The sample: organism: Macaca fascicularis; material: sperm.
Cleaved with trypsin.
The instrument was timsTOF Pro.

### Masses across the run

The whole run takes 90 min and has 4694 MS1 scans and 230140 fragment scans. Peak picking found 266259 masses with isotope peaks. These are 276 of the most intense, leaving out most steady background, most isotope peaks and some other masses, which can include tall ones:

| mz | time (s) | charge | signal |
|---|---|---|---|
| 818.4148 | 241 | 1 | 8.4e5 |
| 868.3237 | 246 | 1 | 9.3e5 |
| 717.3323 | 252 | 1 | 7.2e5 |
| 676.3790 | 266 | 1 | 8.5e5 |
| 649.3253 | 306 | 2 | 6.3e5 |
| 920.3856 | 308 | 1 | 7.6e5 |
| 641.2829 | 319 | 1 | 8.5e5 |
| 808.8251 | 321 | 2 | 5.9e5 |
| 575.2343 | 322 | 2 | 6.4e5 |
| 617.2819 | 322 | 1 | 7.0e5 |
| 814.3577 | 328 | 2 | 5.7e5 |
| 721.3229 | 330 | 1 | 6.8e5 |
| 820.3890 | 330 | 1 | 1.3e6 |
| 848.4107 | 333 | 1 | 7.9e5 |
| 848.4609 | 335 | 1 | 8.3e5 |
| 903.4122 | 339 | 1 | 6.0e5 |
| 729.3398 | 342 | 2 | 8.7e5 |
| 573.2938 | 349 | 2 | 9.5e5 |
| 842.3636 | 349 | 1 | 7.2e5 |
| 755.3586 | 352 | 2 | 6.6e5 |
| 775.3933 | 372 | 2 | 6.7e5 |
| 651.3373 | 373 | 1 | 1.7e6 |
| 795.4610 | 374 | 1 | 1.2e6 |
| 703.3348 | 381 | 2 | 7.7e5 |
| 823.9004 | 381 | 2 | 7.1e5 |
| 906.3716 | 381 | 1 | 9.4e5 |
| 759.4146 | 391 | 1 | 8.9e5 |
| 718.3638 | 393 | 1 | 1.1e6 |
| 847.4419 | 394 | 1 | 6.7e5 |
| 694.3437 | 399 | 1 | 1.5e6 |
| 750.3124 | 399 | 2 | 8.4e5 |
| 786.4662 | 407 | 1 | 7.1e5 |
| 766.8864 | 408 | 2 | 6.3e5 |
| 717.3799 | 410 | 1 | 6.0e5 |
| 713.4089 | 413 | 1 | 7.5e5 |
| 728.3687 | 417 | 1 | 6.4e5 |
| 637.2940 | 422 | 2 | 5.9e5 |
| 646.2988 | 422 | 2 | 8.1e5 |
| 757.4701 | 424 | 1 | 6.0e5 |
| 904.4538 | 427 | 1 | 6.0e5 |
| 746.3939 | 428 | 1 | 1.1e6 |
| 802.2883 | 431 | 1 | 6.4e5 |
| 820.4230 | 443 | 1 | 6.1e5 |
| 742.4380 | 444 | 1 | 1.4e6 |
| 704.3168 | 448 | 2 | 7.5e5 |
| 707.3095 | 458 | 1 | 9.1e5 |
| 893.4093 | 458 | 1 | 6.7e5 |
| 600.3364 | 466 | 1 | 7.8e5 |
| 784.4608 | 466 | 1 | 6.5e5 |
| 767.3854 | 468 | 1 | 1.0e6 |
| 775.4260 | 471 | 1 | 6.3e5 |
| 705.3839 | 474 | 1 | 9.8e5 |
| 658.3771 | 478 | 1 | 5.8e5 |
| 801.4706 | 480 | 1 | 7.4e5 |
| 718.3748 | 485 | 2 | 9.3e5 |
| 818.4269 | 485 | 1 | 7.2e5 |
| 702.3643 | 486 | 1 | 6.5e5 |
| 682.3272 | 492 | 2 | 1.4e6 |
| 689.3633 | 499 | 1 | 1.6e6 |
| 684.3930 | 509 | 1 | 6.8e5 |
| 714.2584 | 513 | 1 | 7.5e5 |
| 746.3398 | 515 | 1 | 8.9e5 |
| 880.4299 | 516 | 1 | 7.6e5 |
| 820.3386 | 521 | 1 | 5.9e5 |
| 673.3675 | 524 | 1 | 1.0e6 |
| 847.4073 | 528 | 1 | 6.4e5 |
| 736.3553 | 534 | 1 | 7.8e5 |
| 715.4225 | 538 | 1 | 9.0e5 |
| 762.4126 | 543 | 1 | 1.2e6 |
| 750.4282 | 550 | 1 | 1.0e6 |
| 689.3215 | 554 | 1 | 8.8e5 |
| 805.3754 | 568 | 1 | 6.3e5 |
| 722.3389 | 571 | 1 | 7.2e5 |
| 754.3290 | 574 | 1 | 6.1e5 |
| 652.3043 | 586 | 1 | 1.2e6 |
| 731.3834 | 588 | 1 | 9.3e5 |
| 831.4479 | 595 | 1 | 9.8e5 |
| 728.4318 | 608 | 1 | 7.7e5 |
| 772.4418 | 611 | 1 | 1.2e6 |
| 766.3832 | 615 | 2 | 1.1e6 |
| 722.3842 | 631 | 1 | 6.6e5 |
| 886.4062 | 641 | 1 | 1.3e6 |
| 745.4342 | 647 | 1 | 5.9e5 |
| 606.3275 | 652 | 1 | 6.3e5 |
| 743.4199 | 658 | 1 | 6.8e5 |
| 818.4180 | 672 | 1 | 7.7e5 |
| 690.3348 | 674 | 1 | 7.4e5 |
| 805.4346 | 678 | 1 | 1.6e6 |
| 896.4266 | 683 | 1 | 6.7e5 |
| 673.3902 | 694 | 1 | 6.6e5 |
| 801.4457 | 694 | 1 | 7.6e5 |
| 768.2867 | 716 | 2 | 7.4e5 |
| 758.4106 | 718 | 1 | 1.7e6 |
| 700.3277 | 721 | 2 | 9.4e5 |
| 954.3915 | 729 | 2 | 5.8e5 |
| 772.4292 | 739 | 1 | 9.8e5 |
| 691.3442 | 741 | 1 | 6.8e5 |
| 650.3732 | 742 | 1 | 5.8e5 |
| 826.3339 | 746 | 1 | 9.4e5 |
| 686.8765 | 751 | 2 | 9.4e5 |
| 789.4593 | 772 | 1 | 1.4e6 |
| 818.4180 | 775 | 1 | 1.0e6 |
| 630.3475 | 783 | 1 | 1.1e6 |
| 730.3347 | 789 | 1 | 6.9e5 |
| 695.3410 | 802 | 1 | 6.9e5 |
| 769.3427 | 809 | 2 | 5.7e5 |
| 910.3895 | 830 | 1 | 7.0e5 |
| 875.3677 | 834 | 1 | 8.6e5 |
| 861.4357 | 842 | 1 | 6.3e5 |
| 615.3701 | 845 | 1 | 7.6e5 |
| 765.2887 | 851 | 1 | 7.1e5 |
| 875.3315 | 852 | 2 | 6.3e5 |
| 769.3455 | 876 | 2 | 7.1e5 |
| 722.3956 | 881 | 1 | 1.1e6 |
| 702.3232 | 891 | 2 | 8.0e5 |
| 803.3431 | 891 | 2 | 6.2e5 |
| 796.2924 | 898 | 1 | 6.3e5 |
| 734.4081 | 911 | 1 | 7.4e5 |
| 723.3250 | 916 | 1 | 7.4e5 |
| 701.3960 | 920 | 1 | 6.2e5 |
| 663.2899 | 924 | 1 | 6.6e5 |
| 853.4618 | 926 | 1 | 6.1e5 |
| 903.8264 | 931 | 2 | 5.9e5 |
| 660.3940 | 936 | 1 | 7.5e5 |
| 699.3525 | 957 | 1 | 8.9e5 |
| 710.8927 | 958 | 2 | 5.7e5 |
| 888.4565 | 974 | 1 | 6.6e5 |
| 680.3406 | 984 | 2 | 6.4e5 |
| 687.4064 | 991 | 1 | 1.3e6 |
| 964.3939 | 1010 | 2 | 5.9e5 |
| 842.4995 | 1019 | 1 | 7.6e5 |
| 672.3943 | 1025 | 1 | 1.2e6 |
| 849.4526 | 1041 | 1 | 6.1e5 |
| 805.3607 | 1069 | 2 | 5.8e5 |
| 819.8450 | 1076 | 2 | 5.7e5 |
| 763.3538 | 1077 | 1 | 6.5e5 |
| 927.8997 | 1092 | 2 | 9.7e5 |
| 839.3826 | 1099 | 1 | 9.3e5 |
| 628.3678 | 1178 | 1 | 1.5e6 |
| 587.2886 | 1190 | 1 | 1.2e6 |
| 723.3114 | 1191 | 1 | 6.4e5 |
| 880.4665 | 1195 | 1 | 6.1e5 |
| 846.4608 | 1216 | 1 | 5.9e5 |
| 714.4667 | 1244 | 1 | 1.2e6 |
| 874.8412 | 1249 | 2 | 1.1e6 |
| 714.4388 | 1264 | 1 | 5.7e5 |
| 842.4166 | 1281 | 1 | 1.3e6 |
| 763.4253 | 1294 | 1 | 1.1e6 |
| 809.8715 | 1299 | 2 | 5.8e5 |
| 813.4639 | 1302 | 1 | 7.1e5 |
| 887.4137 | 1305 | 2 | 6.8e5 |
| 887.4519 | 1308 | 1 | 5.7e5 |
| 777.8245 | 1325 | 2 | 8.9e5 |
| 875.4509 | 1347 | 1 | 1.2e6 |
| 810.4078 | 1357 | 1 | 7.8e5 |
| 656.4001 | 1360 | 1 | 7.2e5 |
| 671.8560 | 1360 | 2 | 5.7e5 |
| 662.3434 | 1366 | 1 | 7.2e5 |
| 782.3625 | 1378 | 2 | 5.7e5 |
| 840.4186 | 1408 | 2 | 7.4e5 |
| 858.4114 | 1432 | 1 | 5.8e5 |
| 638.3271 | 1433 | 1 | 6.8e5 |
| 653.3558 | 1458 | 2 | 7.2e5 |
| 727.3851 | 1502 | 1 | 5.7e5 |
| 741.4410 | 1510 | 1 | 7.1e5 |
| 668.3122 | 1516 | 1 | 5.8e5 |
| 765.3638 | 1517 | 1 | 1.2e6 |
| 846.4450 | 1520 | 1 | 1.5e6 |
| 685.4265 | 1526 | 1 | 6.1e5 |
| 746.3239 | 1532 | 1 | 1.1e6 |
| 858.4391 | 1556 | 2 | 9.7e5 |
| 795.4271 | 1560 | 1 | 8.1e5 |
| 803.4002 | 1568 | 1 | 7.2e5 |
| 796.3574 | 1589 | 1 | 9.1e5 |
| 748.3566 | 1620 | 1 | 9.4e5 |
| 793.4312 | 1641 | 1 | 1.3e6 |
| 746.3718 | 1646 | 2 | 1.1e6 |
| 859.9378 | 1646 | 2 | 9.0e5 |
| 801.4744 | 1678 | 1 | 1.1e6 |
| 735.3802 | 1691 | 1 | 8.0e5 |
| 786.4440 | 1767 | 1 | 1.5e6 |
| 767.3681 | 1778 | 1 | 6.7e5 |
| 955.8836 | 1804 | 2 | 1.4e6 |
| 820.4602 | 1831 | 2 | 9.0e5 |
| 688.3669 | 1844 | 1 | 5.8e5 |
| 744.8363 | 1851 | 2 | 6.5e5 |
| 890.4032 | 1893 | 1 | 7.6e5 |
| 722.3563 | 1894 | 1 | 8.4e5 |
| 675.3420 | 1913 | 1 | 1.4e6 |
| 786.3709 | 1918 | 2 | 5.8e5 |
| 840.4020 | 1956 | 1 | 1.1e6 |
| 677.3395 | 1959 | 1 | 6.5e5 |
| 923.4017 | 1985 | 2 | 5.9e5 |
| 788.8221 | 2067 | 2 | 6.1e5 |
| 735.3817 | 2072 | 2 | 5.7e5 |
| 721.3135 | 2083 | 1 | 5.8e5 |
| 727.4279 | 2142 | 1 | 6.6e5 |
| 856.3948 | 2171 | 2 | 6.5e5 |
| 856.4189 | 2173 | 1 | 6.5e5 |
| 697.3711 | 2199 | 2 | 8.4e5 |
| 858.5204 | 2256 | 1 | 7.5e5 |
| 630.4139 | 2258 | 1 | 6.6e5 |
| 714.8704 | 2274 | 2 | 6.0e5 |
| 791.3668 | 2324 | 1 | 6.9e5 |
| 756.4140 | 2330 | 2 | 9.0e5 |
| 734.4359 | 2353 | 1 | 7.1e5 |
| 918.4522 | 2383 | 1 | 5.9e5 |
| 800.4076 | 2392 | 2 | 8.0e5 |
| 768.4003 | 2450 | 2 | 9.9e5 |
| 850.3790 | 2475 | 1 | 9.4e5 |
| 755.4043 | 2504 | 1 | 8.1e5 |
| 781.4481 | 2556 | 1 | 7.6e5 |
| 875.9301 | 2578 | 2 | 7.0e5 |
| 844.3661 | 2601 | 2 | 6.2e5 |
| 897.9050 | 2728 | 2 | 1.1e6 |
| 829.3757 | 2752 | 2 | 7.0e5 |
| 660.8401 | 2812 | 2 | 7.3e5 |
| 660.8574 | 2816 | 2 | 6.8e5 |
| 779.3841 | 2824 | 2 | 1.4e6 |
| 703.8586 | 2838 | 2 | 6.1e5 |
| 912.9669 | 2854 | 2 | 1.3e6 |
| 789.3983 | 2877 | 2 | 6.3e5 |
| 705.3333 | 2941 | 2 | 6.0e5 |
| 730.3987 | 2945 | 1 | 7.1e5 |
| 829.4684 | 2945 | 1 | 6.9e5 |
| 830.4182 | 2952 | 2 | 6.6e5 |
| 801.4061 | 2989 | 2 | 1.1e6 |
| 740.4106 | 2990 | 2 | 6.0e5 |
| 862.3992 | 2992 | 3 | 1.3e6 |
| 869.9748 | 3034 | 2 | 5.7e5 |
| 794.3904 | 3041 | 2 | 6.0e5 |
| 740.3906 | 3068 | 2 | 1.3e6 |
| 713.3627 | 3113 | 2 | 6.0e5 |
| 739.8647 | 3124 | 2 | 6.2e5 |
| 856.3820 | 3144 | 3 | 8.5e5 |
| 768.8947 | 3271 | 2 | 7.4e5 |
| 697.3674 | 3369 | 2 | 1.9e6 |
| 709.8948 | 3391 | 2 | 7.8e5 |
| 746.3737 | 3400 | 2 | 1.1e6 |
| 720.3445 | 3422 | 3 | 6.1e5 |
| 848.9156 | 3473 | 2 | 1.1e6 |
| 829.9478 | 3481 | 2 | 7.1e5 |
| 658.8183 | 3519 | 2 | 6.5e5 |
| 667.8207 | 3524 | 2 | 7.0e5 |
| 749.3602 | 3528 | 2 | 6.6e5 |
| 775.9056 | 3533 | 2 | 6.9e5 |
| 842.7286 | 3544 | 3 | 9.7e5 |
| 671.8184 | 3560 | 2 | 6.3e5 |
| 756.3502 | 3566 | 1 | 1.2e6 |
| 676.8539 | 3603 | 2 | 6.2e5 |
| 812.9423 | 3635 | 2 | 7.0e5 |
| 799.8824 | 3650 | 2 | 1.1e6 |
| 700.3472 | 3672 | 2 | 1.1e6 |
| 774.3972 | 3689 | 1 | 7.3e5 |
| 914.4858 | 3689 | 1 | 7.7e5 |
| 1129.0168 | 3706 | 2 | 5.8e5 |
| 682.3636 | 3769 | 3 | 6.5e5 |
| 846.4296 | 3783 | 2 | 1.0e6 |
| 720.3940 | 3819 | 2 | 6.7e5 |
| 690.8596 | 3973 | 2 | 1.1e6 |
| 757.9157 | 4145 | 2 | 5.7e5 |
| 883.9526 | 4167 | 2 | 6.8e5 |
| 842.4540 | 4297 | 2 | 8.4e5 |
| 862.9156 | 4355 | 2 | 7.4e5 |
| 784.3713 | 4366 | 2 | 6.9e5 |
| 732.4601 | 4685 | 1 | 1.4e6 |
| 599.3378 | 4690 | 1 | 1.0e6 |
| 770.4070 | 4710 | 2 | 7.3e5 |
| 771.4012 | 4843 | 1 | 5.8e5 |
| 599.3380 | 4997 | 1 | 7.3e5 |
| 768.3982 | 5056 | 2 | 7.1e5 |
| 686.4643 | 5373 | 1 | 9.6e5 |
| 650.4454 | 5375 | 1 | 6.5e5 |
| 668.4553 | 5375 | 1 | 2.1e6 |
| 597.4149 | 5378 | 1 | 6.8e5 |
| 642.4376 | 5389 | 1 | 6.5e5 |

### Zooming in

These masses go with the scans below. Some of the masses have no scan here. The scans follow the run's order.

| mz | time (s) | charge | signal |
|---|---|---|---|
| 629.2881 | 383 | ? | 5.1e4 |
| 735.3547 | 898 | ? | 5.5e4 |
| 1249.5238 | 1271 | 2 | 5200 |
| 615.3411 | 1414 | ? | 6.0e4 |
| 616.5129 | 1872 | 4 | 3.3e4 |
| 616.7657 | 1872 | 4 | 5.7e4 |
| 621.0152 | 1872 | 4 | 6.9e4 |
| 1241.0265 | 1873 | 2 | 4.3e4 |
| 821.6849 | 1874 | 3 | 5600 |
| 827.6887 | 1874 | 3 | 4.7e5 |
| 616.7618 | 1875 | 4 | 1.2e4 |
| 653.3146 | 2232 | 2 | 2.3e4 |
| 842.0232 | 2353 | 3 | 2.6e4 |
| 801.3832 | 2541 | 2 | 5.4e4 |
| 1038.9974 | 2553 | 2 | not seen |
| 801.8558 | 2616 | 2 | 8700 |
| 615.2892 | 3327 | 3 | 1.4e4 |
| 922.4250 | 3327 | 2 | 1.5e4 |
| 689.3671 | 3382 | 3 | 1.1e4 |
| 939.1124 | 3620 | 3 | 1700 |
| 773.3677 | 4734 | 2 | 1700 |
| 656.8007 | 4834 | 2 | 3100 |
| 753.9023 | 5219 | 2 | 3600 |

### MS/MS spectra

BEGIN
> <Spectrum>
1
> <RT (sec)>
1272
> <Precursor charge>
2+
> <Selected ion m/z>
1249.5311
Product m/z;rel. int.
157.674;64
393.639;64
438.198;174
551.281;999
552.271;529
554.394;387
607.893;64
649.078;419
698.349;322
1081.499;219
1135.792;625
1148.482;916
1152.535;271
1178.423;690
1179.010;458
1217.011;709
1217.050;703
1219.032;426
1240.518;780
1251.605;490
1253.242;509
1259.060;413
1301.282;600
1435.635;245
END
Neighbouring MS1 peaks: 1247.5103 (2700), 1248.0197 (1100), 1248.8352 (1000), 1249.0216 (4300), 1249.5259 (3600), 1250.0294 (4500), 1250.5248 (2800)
Top hit: SDKGEEQC[+57.0215]QDHQELDFISGM[+15.9949]K via the M+1 peak - 25%; else SDKGEEQC[+57.0215]Q[+0.9840]DHQELDFISGM[+15.9949]K - 20%; else SDKGEEQ[+0.9840]C[+57.0215]QDHQELDFISGM[+15.9949]K - 15%
The extra dalton could be deamidation or an isotope peak.
Marked peaks (top candidate): y4 = 438.198 | y5 +I = 551.281 | y6 +F = 698.349 | y12 = 1435.635 | p-NH3++ = 1240.518

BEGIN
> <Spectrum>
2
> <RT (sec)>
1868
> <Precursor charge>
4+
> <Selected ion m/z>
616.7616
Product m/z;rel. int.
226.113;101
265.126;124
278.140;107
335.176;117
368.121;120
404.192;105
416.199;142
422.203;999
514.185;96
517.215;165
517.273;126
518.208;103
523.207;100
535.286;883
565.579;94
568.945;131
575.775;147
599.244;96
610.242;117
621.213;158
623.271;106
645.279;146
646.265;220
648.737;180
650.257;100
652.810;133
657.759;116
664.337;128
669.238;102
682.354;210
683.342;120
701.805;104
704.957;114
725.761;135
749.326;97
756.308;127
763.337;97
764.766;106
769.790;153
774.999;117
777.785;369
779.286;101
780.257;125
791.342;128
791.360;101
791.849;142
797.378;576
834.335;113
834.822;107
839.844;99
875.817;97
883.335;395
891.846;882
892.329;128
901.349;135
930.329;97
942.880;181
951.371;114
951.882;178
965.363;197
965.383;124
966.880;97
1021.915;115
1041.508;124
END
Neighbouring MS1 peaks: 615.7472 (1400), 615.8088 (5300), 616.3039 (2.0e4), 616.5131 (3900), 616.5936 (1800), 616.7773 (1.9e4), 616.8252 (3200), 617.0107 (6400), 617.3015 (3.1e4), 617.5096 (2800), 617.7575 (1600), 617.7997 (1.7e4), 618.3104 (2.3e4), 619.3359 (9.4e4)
Top hit: SDKGEEQC[+57.0215]QDHQ[-17.0265]ELDFISGMK - 40%; else SDKGEEQC[+57.0215]Q[-17.0265]DHQELDFISGMK - 25%; else SDKGEEQ[-17.0265]C[+57.0215]QDHQELDFISGMK - 10%
The fragments leave the site open.
Marked peaks (top candidate): y3 +GMK = 335.176 | y4 +S = 422.203 | y5 +I = 535.286 | y6 +F = 682.354 | y7 +D = 797.378 | y10++ +Q[-17.0265]EL = 575.775 | y12++ +DH = 701.805 | b5 = 517.215 | b6 +E = 646.265 | b11++ = 657.759 | b13++ +Q[-17.0265]E = 777.785 | b14++ +L = 834.335 | b15++ +D = 891.846 | b16++ +F = 965.383 | b17++ +I = 1021.915 | y4-H2O = 404.192 | y5-H2O = 517.273 | y6-H2O = 664.337 | b7-H2O = 756.308 | b9-NH3++ = 523.207 | b11-H2O++ = 648.737 | b15-NH3++ = 883.335

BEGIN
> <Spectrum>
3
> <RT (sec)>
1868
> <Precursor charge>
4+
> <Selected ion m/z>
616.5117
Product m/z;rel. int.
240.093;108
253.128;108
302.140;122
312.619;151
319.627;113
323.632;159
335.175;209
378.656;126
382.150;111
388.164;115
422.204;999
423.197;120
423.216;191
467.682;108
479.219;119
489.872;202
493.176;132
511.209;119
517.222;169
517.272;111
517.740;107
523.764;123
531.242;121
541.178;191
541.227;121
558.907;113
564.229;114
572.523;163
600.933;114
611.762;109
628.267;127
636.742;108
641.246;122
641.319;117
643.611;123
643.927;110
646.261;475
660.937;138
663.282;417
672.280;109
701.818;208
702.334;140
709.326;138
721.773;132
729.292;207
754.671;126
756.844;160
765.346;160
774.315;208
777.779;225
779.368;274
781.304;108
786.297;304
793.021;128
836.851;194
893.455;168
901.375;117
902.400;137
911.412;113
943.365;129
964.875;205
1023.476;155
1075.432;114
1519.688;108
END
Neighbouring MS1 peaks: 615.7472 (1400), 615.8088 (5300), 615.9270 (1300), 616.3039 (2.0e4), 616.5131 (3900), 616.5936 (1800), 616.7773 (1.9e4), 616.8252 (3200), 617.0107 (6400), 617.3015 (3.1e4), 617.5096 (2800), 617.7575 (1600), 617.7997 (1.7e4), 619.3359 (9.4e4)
Top hit: SDKGEEQC[+57.0215]QDHQELD[-18.0106]FISGMK - 85%
Marked peaks: y3 +GMK = 335.175 | y4 +S = 422.204 | y7 +D[-18.0106]FI = 779.368 | y13++ = 765.346 | b5 = 517.222 | b6 +E = 646.261 | b6++ = 323.632 | b7 +Q = 774.315 | b8++ +C[+57.0215] = 467.682 | b12++ = 721.773 | b13++ +E = 786.297 | b16++ +LD[-18.0106]F = 964.875 | b19+++ +ISG = 729.292 | y5-H2O = 517.272 | y13-NH3++ = 756.844 | y14-NH3++ = 836.851 | b7-H2O++ = 378.656 | b13-NH3++ = 777.779 | int. C[+57.0215]QDH = 541.178

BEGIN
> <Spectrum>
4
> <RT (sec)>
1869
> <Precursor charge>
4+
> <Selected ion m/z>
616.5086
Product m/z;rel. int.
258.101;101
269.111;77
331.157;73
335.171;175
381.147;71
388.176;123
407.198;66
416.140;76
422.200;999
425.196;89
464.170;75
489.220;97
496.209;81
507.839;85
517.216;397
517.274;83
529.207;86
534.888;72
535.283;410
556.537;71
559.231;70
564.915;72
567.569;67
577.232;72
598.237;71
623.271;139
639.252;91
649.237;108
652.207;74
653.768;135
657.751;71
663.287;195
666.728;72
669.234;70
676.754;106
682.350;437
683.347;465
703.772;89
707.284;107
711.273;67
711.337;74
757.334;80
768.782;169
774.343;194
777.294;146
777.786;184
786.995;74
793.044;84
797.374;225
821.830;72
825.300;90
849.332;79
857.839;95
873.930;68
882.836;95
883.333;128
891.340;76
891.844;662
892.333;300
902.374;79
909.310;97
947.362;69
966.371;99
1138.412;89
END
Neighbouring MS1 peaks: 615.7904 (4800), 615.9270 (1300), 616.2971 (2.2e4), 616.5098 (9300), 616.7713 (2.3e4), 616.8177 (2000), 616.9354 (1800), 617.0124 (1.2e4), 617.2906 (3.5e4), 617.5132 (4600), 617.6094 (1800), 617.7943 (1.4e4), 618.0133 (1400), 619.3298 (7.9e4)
Top hit: SDKGEE[-18.0106]QC[+57.0215]QDHQELDFISGMK - 45%; else SDKGEEQC[+57.0215]QDHQE[-18.0106]LDFISGMK - 25%; else SDKGEEQC[+57.0215]QD[-18.0106]HQELDFISGMK - 10%
The fragments leave the site open.
Marked peaks (top candidate): y3 +GMK = 335.171 | y4 +S = 422.200 | y5 +I = 535.283 | y6 +F = 682.350 | y7 +D = 797.374 | y13++ = 774.343 | b3 +SDK = 331.157 | b4 +G = 388.176 | b5 +E = 517.216 | b13++ = 777.294 | b15++ +LD = 891.340 | y5-H2O = 517.274 | b12-H2O++ = 703.772 | b13-NH3++ = 768.782 | b15-NH3++ = 882.836 | a5 = 489.220 | int. QDH = 381.147 | b15-NH3++ M+1 = 883.333

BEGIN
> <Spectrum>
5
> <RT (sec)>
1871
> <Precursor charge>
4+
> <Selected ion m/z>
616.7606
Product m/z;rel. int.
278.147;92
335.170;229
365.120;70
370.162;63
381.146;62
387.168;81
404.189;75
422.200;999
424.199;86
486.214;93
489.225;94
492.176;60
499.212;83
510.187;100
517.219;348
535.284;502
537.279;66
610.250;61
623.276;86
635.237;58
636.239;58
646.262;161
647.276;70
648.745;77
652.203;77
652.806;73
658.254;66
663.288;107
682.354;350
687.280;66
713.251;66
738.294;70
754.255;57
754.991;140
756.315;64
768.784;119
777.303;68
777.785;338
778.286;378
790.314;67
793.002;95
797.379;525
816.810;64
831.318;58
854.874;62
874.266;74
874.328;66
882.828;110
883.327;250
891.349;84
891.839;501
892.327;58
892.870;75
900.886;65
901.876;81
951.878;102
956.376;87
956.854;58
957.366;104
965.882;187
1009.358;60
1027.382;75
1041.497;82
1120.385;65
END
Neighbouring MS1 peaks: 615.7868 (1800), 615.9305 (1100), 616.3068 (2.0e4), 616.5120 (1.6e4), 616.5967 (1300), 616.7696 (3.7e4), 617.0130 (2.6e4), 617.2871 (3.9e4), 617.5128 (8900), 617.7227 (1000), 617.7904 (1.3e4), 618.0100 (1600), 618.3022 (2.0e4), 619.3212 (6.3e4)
Top hit: SDKGEEQC[+57.0215]Q[-17.0265]DHQELDFISGMK - 35%; else SDKGEEQ[-17.0265]C[+57.0215]QDHQELDFISGMK - 20%; else SDKGEEQC[+57.0215]QDHQ[-17.0265]ELDFISGMK - 15%
The fragments leave the site open.
Marked peaks (top candidate): y2 +MK = 278.147 | y3 +G = 335.170 | y4 +S = 422.200 | y5 +I = 535.284 | y6 +F = 682.354 | y7 +D = 797.379 | y11++ = 652.806 | y20+++ = 793.002 | b5 = 517.219 | b6 +E = 646.262 | b13++ = 777.785 | b15++ +LD = 891.839 | y4-H2O = 404.189 | y15-H2O++ = 900.886 | y16-NH3++ = 965.882 | b5-H2O = 499.212 | b7-H2O = 756.315 | b13-H2O++ = 768.784 | b15-H2O++ = 882.828 | b15-NH3++ = 883.327 | b16-H2O++ = 956.376 | b16-NH3++ = 956.854 | a5 = 489.225 | int. DHQ = 381.146 | int. QELD = 486.214 | int. Q[-17.0265]DHQ = 492.176 | int. DHQE = 510.187 | b13++ M+1 = 778.286

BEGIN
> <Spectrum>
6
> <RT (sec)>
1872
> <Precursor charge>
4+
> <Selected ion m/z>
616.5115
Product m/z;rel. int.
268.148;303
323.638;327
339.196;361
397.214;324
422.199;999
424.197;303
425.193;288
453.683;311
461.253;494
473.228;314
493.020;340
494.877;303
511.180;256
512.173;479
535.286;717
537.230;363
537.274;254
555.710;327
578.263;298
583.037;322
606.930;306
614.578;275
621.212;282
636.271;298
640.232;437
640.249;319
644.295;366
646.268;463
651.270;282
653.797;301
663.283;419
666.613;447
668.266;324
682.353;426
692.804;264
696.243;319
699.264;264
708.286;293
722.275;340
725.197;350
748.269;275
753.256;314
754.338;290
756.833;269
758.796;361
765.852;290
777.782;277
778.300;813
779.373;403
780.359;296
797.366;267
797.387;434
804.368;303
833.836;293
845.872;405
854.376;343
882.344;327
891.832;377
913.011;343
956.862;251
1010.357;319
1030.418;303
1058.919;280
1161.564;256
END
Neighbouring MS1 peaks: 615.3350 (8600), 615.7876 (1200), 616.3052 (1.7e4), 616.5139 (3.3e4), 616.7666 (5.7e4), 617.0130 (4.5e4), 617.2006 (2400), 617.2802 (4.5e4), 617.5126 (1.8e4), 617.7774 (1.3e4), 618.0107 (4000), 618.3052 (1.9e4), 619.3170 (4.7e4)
Top hit: no peptide assigned

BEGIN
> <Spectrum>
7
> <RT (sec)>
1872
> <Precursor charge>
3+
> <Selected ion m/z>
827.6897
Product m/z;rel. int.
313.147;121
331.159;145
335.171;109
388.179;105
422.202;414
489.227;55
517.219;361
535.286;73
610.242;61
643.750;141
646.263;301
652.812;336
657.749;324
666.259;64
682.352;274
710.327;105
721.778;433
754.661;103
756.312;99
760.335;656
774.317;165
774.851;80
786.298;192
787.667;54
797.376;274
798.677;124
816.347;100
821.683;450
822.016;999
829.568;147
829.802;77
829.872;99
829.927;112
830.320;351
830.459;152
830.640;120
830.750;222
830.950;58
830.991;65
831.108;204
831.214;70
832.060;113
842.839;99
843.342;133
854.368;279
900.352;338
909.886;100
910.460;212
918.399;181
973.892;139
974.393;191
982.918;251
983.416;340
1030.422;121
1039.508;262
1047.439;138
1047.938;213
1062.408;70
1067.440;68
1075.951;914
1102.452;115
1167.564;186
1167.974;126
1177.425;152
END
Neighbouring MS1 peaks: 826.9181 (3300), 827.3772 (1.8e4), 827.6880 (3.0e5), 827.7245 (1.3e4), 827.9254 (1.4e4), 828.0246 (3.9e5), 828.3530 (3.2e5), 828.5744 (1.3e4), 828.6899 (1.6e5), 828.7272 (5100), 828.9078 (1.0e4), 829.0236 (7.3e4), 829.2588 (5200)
Relative to scan 3, the neutral mass is about 18.03 Da heavier. Recurring here: that scan's b5, b6, b7, b12++, b13++, y3 and y4. Shifted by that mass, divided by the ion's charge: that scan's b16++ to 973.892.
Top hit: SDKGEEQC[+57.0215]QDHQELDFISGMK - 99%
Marked peaks: y3 +GMK = 335.171 | y4 +S = 422.202 | y5 +I = 535.286 | y6 +F = 682.352 | y7 +D = 797.376 | y8 +L = 910.460 | y9 +E = 1039.508 | y10 +Q = 1167.564 | y11++ +H = 652.812 | y12++ +D = 710.327 | y14++ +C[+57.0215]Q = 854.368 | y15++ +Q = 918.399 | y16++ +E = 982.918 | y17++ +E = 1047.439 | y18++ +G = 1075.951 | y19+++ +K = 760.335 | y20+++ +D = 798.677 | b3 +SDK = 331.159 | b4 +G = 388.179 | b5 +E = 517.219 | b6 +E = 646.263 | b7 +Q = 774.317 | b9 +C[+57.0215]Q = 1062.408 | b10 +D = 1177.425 | b11++ +H = 657.749 | b12++ +Q = 721.778 | b13++ +E = 786.298 | b14++ +L = 842.839 | b15++ +D = 900.352 | b16++ +F = 973.892 | b17++ +I = 1030.422 | b19++ +SG = 1102.452 | b20++ +M = 1167.974 | y15-NH3++ = 909.886 | y18-NH3++ = 1067.440 | b3-H2O = 313.147 | b7-H2O = 756.312 | a5 = 489.227 | p-H2O+++ = 821.683 | p-NH3+++ = 822.016 | b14++ M+1 = 843.342 | b16++ M+1 = 974.393 | y16++ M+1 = 983.416 | y17++ M+1 = 1047.938

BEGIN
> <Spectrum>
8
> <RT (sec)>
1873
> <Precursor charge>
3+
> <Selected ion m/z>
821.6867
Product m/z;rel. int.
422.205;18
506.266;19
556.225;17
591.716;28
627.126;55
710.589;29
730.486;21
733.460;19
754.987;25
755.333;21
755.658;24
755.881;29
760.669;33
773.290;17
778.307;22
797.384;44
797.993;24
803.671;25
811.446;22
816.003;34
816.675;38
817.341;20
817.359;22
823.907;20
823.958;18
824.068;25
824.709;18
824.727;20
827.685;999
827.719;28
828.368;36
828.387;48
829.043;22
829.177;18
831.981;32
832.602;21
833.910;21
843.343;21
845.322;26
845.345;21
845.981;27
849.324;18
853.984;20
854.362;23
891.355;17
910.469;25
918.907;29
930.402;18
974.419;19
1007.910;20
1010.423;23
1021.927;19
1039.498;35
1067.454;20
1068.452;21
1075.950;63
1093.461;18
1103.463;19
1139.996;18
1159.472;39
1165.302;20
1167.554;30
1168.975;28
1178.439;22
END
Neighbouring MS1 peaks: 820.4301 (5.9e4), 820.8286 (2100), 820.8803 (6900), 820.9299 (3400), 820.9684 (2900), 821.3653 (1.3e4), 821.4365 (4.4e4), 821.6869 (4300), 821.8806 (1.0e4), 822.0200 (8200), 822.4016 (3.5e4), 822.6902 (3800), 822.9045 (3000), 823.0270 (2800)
Top hit: S[-18.0106]DKGEEQC[+57.0215]QDHQELDFISGMK - 20%; else SD[-18.0106]KGEEQC[+57.0215]QDHQELDFISGMK - 20%
The fragments leave the site open.
Marked peaks (top candidate): y4 = 422.205 | y7 +DFI = 797.384 | y8 +L = 910.469 | y9 +E = 1039.498 | y10 +Q = 1167.554 | y14++ = 854.362 | y18++ = 1075.950 | y19++ +K = 1139.996 | b15++ = 891.355 | b19++ = 1093.461 | y16-NH3++ = 974.419 | y18-NH3++ = 1067.454 | p-NH3+++ = 816.003

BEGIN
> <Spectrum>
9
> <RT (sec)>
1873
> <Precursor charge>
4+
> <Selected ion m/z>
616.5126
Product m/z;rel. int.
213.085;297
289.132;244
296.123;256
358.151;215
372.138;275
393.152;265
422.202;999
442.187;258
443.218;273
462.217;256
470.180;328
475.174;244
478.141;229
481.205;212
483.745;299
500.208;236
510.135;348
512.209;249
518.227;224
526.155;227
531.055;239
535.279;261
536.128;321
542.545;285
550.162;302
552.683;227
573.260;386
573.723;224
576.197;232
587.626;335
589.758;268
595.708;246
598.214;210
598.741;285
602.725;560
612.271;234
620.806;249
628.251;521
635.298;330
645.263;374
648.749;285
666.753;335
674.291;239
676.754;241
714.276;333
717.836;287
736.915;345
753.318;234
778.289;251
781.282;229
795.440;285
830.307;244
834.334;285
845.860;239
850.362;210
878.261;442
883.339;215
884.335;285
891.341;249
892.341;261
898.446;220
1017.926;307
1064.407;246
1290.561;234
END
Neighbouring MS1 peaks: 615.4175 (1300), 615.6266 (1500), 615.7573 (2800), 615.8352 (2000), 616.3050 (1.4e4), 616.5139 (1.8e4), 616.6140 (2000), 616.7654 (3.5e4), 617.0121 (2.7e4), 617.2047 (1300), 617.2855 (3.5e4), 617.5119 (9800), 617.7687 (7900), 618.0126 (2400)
Top hit: not identified

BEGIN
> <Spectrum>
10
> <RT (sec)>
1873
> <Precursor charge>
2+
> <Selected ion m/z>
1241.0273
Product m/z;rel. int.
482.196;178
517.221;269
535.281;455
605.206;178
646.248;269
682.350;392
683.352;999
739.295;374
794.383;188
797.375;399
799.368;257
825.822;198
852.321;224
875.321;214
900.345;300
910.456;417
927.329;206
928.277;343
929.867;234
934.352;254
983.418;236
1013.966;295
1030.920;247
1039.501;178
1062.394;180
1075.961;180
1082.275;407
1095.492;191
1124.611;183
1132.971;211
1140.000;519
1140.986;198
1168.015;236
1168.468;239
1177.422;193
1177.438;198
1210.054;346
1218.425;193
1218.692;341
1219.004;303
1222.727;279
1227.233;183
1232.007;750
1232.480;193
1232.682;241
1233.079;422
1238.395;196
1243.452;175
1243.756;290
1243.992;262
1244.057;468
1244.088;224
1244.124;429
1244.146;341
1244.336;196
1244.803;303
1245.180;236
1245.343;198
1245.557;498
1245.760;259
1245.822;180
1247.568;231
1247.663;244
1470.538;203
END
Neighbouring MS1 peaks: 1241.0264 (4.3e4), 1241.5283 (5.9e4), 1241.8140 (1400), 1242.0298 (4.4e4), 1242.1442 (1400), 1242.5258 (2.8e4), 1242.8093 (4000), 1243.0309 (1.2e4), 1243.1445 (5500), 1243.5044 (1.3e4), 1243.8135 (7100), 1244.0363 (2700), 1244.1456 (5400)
Same neutral mass as scan 7, in a different charge state and at about the same time. The peaks in common include scan 7's b10, b15++, y5, y6, y7, y8, y9 and y18++.
Top hit: SDKGEEQC[+57.0215]QDHQELDFISGMK - 99%
Marked peaks: y5 = 535.281 | y6 +F = 682.350 | y7 +D = 797.375 | y8 +L = 910.456 | y9 +E = 1039.501 | y18++ = 1075.961 | y19++ +K = 1140.000 | b5 = 517.221 | b6 +E = 646.248 | b8 +QC[+57.0215] = 934.352 | b9 +Q = 1062.394 | b10 +D = 1177.438 | b15++ = 900.345 | p-H2O++ = 1232.007

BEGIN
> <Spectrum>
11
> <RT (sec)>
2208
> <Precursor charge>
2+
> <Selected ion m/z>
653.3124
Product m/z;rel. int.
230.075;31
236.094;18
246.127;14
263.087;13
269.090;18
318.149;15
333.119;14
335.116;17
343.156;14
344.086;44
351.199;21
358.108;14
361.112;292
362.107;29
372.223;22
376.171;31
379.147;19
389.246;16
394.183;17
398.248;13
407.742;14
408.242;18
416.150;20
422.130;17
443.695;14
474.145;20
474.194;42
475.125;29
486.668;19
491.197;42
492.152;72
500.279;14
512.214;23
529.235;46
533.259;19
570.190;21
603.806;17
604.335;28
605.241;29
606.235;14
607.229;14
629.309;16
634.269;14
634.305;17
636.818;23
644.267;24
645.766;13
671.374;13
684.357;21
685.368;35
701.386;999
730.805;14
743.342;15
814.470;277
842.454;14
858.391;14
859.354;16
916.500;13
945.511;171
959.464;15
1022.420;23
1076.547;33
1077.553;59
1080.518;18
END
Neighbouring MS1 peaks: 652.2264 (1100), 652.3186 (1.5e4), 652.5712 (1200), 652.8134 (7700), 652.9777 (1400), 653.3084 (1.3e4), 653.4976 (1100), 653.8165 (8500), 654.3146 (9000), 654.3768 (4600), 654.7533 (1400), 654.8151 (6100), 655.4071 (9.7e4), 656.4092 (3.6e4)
Top hit: NDMMLPSGALTR - 99%
Marked peaks: y3 +LTR = 389.246 | y6 +SGA = 604.335 | y7 +P = 701.386 | y7++ = 351.199 | y8 +L = 814.470 | y8++ = 407.742 | y9 +M = 945.511 | y10 +M = 1076.547 | b2 +ND = 230.075 | b3 +M = 361.112 | b4 +M = 492.152 | b5 +L = 605.241 | y3-NH3 = 372.223 | y5-NH3 = 500.279 | y7-NH3 = 684.357 | b3-NH3 = 344.086 | b4-H2O = 474.145 | b4-NH3 = 475.125 | a3 = 333.119 | int. MM = 263.087 | int. MML = 376.171 | int. DMML = 491.197

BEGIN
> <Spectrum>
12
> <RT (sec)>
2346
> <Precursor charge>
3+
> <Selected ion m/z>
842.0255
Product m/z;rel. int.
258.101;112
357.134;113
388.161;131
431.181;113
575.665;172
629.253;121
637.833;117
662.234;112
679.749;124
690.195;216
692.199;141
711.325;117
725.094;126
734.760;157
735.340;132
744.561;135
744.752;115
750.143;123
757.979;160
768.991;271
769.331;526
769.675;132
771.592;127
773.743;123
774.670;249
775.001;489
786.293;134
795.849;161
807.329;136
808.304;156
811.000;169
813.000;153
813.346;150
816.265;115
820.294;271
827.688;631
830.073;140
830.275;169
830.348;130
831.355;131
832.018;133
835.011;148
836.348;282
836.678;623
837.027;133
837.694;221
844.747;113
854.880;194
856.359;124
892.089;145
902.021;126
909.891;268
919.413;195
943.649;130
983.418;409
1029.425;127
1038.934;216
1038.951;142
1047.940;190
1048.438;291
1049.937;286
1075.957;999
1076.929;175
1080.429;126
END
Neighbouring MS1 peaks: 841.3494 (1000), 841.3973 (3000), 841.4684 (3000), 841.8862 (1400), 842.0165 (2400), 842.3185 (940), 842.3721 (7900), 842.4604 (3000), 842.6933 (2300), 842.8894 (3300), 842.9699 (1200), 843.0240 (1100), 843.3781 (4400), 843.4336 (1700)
Top hit: SDKGEEQC[+57.0215]QDHQELDFISGMK[+43.0058] - 25%; else SDK[+43.0058]GEEQC[+57.0215]QDHQELDFISGMK - 10%
The fragments leave the site open.
Marked peaks (top candidate): y13++ = 795.849 | y19+++ = 774.670 | b13++ = 786.293 | b6-NH3 = 629.253 | p-NH3+++ = 836.348 | y19+++ M+1 = 775.001 | p-NH3+++ M+1 = 836.678

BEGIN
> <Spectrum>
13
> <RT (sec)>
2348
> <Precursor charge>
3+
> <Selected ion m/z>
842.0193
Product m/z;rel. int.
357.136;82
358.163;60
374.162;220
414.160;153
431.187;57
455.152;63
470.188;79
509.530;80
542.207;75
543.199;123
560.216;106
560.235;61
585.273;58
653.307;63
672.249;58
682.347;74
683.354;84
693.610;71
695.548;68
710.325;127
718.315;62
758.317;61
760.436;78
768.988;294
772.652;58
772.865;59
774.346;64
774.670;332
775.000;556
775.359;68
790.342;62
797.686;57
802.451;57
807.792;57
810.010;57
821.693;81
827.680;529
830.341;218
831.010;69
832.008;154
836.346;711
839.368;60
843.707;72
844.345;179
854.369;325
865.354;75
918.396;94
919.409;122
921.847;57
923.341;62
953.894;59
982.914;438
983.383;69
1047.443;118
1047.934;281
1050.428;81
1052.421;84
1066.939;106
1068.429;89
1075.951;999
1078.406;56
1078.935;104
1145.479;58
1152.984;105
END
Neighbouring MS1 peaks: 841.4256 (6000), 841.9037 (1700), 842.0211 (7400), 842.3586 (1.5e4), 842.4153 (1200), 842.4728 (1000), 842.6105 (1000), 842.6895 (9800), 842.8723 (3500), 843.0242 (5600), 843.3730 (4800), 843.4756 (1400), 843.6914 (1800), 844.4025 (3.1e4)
Top hit: SDK[+43.0058]GEEQC[+57.0215]QDHQELDFISGMK - 25%; else [+43.0058]-SDKGEEQC[+57.0215]QDHQELDFISGMK - 15%
The fragments leave the site open.
Marked peaks (top candidate): y6 = 682.347 | y12++ = 710.325 | y13++ +Q = 774.346 | y14++ +C[+57.0215] = 854.369 | y15++ +Q = 918.396 | y16++ +E = 982.914 | y17++ +E = 1047.443 | y18++ +G = 1075.951 | y19+++ +K[+43.0058] = 774.670 | b3 +SDK[+43.0058] = 374.162 | b4 +G = 431.187 | b5 +E = 560.235 | b13++ = 807.792 | b15++ +LD = 921.847 | y18-H2O++ = 1066.939 | y19-NH3++ = 1152.984 | b3-NH3 = 357.136 | b4-NH3 = 414.160 | b5-H2O = 542.207 | b5-NH3 = 543.199 | b6-NH3 = 672.249 | p-NH3+++ = 836.346 | y19+++ M+1 = 775.000

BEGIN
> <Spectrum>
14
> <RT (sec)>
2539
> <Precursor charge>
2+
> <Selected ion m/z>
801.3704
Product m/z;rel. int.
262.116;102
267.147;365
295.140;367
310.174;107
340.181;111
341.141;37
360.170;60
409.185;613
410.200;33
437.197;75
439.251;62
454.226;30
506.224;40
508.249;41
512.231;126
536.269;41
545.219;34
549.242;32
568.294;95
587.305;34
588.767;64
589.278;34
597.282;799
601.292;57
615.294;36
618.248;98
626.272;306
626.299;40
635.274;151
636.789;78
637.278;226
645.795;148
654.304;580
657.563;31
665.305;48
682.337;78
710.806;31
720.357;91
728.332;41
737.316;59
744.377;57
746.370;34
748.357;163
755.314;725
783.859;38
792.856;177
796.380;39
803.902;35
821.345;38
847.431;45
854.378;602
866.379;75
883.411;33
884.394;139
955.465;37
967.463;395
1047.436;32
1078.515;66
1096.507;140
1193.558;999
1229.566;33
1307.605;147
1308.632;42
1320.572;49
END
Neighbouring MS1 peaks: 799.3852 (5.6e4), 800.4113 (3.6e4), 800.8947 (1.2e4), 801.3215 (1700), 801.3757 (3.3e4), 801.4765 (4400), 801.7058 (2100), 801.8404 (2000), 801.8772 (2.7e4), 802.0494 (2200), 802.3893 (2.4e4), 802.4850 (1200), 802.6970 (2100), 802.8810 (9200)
Top hit: FFNPELVENSDYK - 99%
Marked peaks: y2 +YK = 310.174 | y4 +SD = 512.231 | y5 +N = 626.272 | y6 +E = 755.314 | y7 +V = 854.378 | y8 +L = 967.463 | y9 +E = 1096.507 | y10 +P = 1193.558 | y10++ = 597.282 | y11 +N = 1307.605 | y11++ = 654.304 | b2 +FF = 295.140 | b3 +N = 409.185 | b5 +PE = 635.274 | b6 +L = 748.357 | b7 +V = 847.431 | y10-NH3++ = 588.767 | y11-NH3++ = 645.795 | b5-NH3 = 618.248 | a2 = 267.147 | p-NH3++ = 792.856 | int. FN = 262.116 | int. PEL = 340.181 | int. NPE = 341.141 | int. PELV = 439.251 | int. NPEL = 454.226 | int. PELVE = 568.294 | int. PELVEN = 682.337

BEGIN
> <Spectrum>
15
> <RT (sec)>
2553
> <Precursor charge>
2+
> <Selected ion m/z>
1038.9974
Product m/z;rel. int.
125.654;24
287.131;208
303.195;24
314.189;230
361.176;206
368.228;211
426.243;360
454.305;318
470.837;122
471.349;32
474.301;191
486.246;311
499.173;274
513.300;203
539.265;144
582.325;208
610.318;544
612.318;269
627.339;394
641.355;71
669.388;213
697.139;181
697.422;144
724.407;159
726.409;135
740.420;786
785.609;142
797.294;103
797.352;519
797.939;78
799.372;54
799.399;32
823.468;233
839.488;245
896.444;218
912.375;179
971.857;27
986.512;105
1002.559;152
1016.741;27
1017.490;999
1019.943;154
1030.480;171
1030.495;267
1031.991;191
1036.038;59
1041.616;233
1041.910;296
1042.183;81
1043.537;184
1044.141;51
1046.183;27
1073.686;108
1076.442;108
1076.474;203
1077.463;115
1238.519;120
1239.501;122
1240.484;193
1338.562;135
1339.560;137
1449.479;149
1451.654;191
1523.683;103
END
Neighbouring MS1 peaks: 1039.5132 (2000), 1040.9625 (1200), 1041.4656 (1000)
Top hit: [+43.0058]-DKLVGAIVYYDGQHNDAR - 20%; else DK[+43.0058]LVGAIVYYDGQHNDAR - 15%
The fragments leave the site open.
Marked peaks (top candidate): y3 +DAR = 361.176 | y7 = 797.352 | y8 +D = 912.375 | y10 +YY = 1238.519 | b2 +[+43.0058]-DK = 287.131 | b6 = 627.339 | b7 +I = 740.420 | b8 +V = 839.488 | b9 +Y = 1002.559 | b5-NH3 = 539.265 | b6-NH3 = 610.318 | p-NH3++ = 1030.495 | int. YYDG = 499.173

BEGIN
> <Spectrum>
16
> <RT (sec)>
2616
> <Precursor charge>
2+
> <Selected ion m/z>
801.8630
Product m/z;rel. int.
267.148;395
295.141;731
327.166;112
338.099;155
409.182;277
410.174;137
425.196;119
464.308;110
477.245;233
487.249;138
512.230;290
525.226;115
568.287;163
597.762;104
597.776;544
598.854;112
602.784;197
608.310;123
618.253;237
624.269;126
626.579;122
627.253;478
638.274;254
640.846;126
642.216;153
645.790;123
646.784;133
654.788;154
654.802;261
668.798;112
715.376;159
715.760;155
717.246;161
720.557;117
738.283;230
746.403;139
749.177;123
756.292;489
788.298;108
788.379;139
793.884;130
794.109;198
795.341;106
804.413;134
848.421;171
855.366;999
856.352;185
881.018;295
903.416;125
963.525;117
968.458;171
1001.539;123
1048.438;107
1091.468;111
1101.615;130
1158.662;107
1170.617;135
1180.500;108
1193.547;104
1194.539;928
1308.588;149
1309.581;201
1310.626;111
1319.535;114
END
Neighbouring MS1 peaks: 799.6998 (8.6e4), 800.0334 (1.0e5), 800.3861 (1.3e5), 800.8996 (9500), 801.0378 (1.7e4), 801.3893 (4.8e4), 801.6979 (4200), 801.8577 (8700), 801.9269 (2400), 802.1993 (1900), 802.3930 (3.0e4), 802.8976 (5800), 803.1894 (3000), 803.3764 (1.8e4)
Compared with scan 14, this peptide measures about 0.99 Da heavier. Shared peaks include that scan's b2, b3 and y4. Moved by the same mass: that scan's y5 to 627.253, y6 to 756.292, y7 to 855.366, y8 to 968.458, y10 to 1194.539.
Top hit: FFNPELVEN[+0.9840]SDYK - 99%
Marked peaks: y3 +DYK = 425.196 | y4 +S = 512.230 | y5 +N[+0.9840] = 627.253 | y6 +E = 756.292 | y7 +V = 855.366 | y8 +L = 968.458 | y10 +PE = 1194.539 | y10++ = 597.776 | y11 +N = 1308.588 | y11++ = 654.802 | b2 +FF = 295.141 | b3 +N = 409.182 | y6-H2O = 738.283 | y11-H2O++ = 645.790 | b5-NH3 = 618.253 | a2 = 267.148 | y11 M+1 = 1309.581

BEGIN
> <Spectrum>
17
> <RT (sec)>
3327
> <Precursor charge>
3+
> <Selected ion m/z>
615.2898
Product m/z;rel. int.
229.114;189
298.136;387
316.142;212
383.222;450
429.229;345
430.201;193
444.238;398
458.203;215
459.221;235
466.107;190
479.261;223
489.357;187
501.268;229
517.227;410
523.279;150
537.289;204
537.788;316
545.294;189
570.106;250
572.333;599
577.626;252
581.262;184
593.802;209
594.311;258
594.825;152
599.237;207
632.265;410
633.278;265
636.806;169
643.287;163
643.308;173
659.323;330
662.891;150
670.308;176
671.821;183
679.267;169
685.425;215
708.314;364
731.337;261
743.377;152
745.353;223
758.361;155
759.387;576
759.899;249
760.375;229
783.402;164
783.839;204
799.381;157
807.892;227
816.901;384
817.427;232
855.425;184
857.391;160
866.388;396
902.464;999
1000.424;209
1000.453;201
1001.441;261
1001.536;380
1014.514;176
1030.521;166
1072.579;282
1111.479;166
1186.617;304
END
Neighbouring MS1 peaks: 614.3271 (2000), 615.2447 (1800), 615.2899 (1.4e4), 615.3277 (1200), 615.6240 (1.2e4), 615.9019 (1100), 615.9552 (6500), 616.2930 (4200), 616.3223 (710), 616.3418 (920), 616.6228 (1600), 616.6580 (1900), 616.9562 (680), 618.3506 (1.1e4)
Top hit: IDSLMNAVGC[+57.0215]LKS[+79.9663]EVK - 85%
Marked peaks: y5 = 670.308 | y6 +L = 783.402 | y8 +GC[+57.0215] = 1000.453 | y12++ = 708.314 | b2 +ID = 229.114 | b3 +S = 316.142 | b4 +L = 429.229 | b7 +MNA = 745.353 | y4-H3PO4 = 444.238 | y5-H3PO4 = 572.333 | y6-H3PO4 = 685.425 | y8-H3PO4 = 902.464 | y9-H3PO4 = 1001.536 | y9-H3PO4++ = 501.268 | y10-H3PO4 = 1072.579 | y11-H3PO4 = 1186.617 | y11-H3PO4++ = 593.802 | y12-H3PO4++ = 659.323 | y14-H3PO4++ = 759.387 | y14-H2O++ = 799.381 | y15-H3PO4++ = 816.901 | y15-NH3++ = 857.391 | b3-H2O = 298.136 | b12-NH3++ = 643.308

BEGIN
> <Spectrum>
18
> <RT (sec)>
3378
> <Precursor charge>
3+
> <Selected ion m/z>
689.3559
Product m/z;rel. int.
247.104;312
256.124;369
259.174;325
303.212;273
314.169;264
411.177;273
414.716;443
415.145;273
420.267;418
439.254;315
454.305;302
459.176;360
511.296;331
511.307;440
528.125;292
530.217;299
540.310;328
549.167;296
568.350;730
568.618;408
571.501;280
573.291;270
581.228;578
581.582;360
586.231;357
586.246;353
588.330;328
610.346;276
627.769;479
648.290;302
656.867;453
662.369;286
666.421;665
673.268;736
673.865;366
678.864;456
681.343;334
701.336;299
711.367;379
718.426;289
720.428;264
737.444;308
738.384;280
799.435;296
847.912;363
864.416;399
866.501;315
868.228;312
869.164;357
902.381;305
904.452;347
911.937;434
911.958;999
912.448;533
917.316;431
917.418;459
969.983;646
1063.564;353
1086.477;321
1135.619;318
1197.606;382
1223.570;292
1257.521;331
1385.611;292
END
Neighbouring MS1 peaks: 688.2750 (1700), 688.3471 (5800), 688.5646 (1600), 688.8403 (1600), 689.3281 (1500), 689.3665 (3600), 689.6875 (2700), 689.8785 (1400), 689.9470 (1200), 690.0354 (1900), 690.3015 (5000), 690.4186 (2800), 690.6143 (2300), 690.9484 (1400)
Top hit: KPIVEVAGQDISHWFDPK - 35%
Marked peaks: y15++ = 864.416 | b6 = 666.421 | b7 +A = 737.444 | b16++ = 911.958 | y16-NH3++ = 912.448 | b7-NH3 = 720.428 | b12-H2O++ = 610.346 | b13-H2O++ = 678.864

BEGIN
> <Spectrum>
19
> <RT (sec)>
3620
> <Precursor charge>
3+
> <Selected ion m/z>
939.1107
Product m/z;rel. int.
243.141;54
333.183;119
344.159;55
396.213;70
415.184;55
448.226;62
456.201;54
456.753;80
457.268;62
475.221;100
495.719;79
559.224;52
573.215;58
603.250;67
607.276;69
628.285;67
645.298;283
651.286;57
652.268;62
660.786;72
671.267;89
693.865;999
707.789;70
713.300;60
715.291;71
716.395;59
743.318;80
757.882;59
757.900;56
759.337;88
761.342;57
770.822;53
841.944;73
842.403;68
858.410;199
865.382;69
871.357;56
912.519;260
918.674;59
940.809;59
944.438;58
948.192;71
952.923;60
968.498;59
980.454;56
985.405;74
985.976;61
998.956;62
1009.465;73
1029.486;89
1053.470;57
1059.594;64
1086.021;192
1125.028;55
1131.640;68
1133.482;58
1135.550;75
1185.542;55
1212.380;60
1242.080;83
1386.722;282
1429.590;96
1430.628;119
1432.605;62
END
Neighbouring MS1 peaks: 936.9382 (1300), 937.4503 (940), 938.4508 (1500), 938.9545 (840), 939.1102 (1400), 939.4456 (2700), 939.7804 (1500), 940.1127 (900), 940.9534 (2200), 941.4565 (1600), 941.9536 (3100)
Top hit: TANQMVNVC[+57.0215]DPAQPETFPVAQALASR - 90%
Marked peaks: y3 +ASR = 333.183 | y7 = 716.395 | y9 +PV = 912.519 | y10 +F = 1059.594 | y13 +PET = 1386.722 | y13++ = 693.865 | y14++ +Q = 757.900 | y16++ +PA = 841.944 | y20++ = 1086.021 | y21++ +V = 1135.550 | b4 = 415.184 | b6 +MV = 645.298 | b7 +N = 759.337 | b8 +V = 858.410 | b10 +C[+57.0215]D = 1133.482 | b13 +PAQ = 1429.590 | b6-NH3 = 628.285

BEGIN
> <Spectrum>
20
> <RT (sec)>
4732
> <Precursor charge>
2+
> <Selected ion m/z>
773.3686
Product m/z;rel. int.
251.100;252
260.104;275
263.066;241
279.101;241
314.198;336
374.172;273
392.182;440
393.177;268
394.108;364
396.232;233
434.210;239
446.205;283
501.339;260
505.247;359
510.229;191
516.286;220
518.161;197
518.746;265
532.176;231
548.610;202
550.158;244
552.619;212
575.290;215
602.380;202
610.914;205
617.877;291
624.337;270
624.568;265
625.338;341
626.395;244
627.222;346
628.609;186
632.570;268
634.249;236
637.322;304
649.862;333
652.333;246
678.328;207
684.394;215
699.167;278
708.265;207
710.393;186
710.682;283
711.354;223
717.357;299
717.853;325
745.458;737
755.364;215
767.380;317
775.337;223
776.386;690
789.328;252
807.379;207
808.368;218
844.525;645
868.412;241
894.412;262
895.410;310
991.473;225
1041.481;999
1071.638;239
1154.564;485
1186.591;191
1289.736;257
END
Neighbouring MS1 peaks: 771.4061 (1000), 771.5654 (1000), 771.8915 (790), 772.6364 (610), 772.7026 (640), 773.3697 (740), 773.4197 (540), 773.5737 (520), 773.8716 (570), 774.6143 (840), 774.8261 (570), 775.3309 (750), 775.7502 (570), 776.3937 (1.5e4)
Top hit: DYLLFSEMLMQR - 99%
Marked peaks: y3 +MQR = 434.210 | y6 +EML = 807.379 | y7 +S = 894.412 | y8 +F = 1041.481 | y9 +L = 1154.564 | b2 +DY = 279.101 | b3 +L = 392.182 | b5 +LF = 652.333 | b7 +SE = 868.412 | b3-H2O = 374.172 | a2 = 251.100 | a5 = 624.337

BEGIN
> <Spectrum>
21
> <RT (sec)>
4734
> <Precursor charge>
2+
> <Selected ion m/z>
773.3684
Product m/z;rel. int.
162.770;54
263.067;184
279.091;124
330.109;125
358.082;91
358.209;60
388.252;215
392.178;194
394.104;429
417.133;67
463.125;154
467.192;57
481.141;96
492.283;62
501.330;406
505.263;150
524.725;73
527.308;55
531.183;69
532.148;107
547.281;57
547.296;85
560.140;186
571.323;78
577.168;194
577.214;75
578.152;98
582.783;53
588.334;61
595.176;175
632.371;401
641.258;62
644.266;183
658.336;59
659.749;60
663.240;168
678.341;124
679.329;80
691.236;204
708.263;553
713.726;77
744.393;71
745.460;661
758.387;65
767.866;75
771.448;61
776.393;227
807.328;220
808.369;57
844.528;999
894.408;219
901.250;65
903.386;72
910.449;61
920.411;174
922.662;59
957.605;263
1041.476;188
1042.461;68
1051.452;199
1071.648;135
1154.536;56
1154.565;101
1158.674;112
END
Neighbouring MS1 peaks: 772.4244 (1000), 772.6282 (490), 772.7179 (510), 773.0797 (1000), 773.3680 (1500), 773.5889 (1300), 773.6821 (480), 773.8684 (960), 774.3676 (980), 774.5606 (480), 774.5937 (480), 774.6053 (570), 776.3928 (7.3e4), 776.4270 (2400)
Same precursor as scan 20 and at about the same time. Shared peaks include that scan's b3, y7, y8 and y9.
Top hit: DYLLFSEMLMQR - 85%
Marked peaks: y4 = 547.296 | y5 +M = 678.341 | y7 +SE = 894.408 | y8 +F = 1041.476 | y9 +L = 1154.565 | b2 +DY = 279.091 | b3 +L = 392.178 | b4 +L = 505.263

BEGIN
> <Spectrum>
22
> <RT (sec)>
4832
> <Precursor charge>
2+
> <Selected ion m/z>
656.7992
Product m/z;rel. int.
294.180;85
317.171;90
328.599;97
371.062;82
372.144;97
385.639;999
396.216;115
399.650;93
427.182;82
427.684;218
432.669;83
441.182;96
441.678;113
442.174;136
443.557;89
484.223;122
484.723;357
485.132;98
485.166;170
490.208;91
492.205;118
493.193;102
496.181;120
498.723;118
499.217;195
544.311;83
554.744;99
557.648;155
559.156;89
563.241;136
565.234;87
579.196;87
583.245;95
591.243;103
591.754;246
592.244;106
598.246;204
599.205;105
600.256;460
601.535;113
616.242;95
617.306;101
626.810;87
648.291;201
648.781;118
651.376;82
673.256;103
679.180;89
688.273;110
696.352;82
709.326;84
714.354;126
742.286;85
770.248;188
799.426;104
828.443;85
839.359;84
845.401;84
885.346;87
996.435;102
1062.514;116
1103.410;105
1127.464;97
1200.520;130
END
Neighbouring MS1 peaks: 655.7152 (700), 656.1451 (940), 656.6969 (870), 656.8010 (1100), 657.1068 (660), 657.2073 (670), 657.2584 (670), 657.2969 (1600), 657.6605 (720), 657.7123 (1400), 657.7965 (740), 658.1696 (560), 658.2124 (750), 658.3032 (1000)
Top hit: LLNSEHEDVQE - 25%
Marked peaks: y4 = 490.208 | y7 +EHE = 885.346 | y10++ +LNS = 600.256 | y10-NH3++ = 591.754 | p-NH3++ = 648.291

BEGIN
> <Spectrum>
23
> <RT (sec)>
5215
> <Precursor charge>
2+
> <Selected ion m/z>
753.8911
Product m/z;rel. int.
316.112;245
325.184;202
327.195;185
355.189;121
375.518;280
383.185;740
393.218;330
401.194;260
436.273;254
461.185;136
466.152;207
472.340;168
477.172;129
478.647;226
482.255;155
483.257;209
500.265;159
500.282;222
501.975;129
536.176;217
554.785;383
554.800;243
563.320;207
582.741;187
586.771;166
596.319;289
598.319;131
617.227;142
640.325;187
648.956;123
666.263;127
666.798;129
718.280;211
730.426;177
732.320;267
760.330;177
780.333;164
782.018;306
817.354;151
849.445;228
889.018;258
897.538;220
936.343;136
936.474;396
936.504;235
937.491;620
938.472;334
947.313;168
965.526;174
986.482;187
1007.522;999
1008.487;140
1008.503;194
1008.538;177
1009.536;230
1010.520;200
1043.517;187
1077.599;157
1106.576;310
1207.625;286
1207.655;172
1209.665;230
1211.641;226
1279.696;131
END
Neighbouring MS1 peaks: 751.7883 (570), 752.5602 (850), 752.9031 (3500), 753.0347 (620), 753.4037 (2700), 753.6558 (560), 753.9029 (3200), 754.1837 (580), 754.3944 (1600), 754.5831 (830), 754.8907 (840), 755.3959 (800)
Top hit: DLATVASDMMVLLK - 90%
Marked peaks: y4 = 472.340 | y7 +DMM = 849.445 | y8 +S = 936.504 | y9 +A = 1007.522 | y10 +V = 1106.576 | y11 +T = 1207.655 | b4 = 401.194 | b5 +V = 500.265 | b4-H2O = 383.185 | b5-H2O = 482.255 | b7-H2O = 640.325

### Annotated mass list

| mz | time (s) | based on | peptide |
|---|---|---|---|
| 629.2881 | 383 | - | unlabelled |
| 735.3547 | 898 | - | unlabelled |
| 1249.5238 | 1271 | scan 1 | SDKGEEQC[+57.0215]QDHQELDFISGM[+15.9949]K via the M+1 peak (only a guess) |
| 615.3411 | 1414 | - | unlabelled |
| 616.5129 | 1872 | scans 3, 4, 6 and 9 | SDKGEEQC[+57.0215]QDHQELD[-18.0106]FISGMK |
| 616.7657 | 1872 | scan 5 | SDKGEEQC[+57.0215]Q[-17.0265]DHQELDFISGMK (only a guess) |
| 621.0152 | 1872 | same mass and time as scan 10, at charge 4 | SDKGEEQC[+57.0215]QDHQELDFISGMK |
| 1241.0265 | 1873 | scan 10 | SDKGEEQC[+57.0215]QDHQELDFISGMK |
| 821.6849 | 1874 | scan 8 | S[-18.0106]DKGEEQC[+57.0215]QDHQELDFISGMK (only a guess) |
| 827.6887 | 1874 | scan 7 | SDKGEEQC[+57.0215]QDHQELDFISGMK |
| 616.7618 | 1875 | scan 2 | SDKGEEQC[+57.0215]QDHQ[-17.0265]ELDFISGMK (only a guess) |
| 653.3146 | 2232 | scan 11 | NDMMLPSGALTR |
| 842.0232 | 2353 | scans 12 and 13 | SDKGEEQC[+57.0215]QDHQELDFISGMK[+43.0058] (only a guess) |
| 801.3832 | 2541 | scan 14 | FFNPELVENSDYK |
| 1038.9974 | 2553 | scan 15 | [+43.0058]-DKLVGAIVYYDGQHNDAR (only a guess) |
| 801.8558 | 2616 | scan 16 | FFNPELVEN[+0.9840]SDYK |
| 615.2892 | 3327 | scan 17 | IDSLMNAVGC[+57.0215]LKS[+79.9663]EVK |
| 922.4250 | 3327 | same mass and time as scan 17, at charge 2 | IDSLMNAVGC[+57.0215]LKS[+79.9663]EVK |
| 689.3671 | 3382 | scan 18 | KPIVEVAGQDISHWFDPK (only a guess) |
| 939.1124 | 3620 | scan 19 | TANQMVNVC[+57.0215]DPAQPETFPVAQALASR |
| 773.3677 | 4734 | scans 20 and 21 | DYLLFSEMLMQR |
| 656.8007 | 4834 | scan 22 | LLNSEHEDVQE (only a guess) |
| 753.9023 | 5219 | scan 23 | DLATVASDMMVLLK |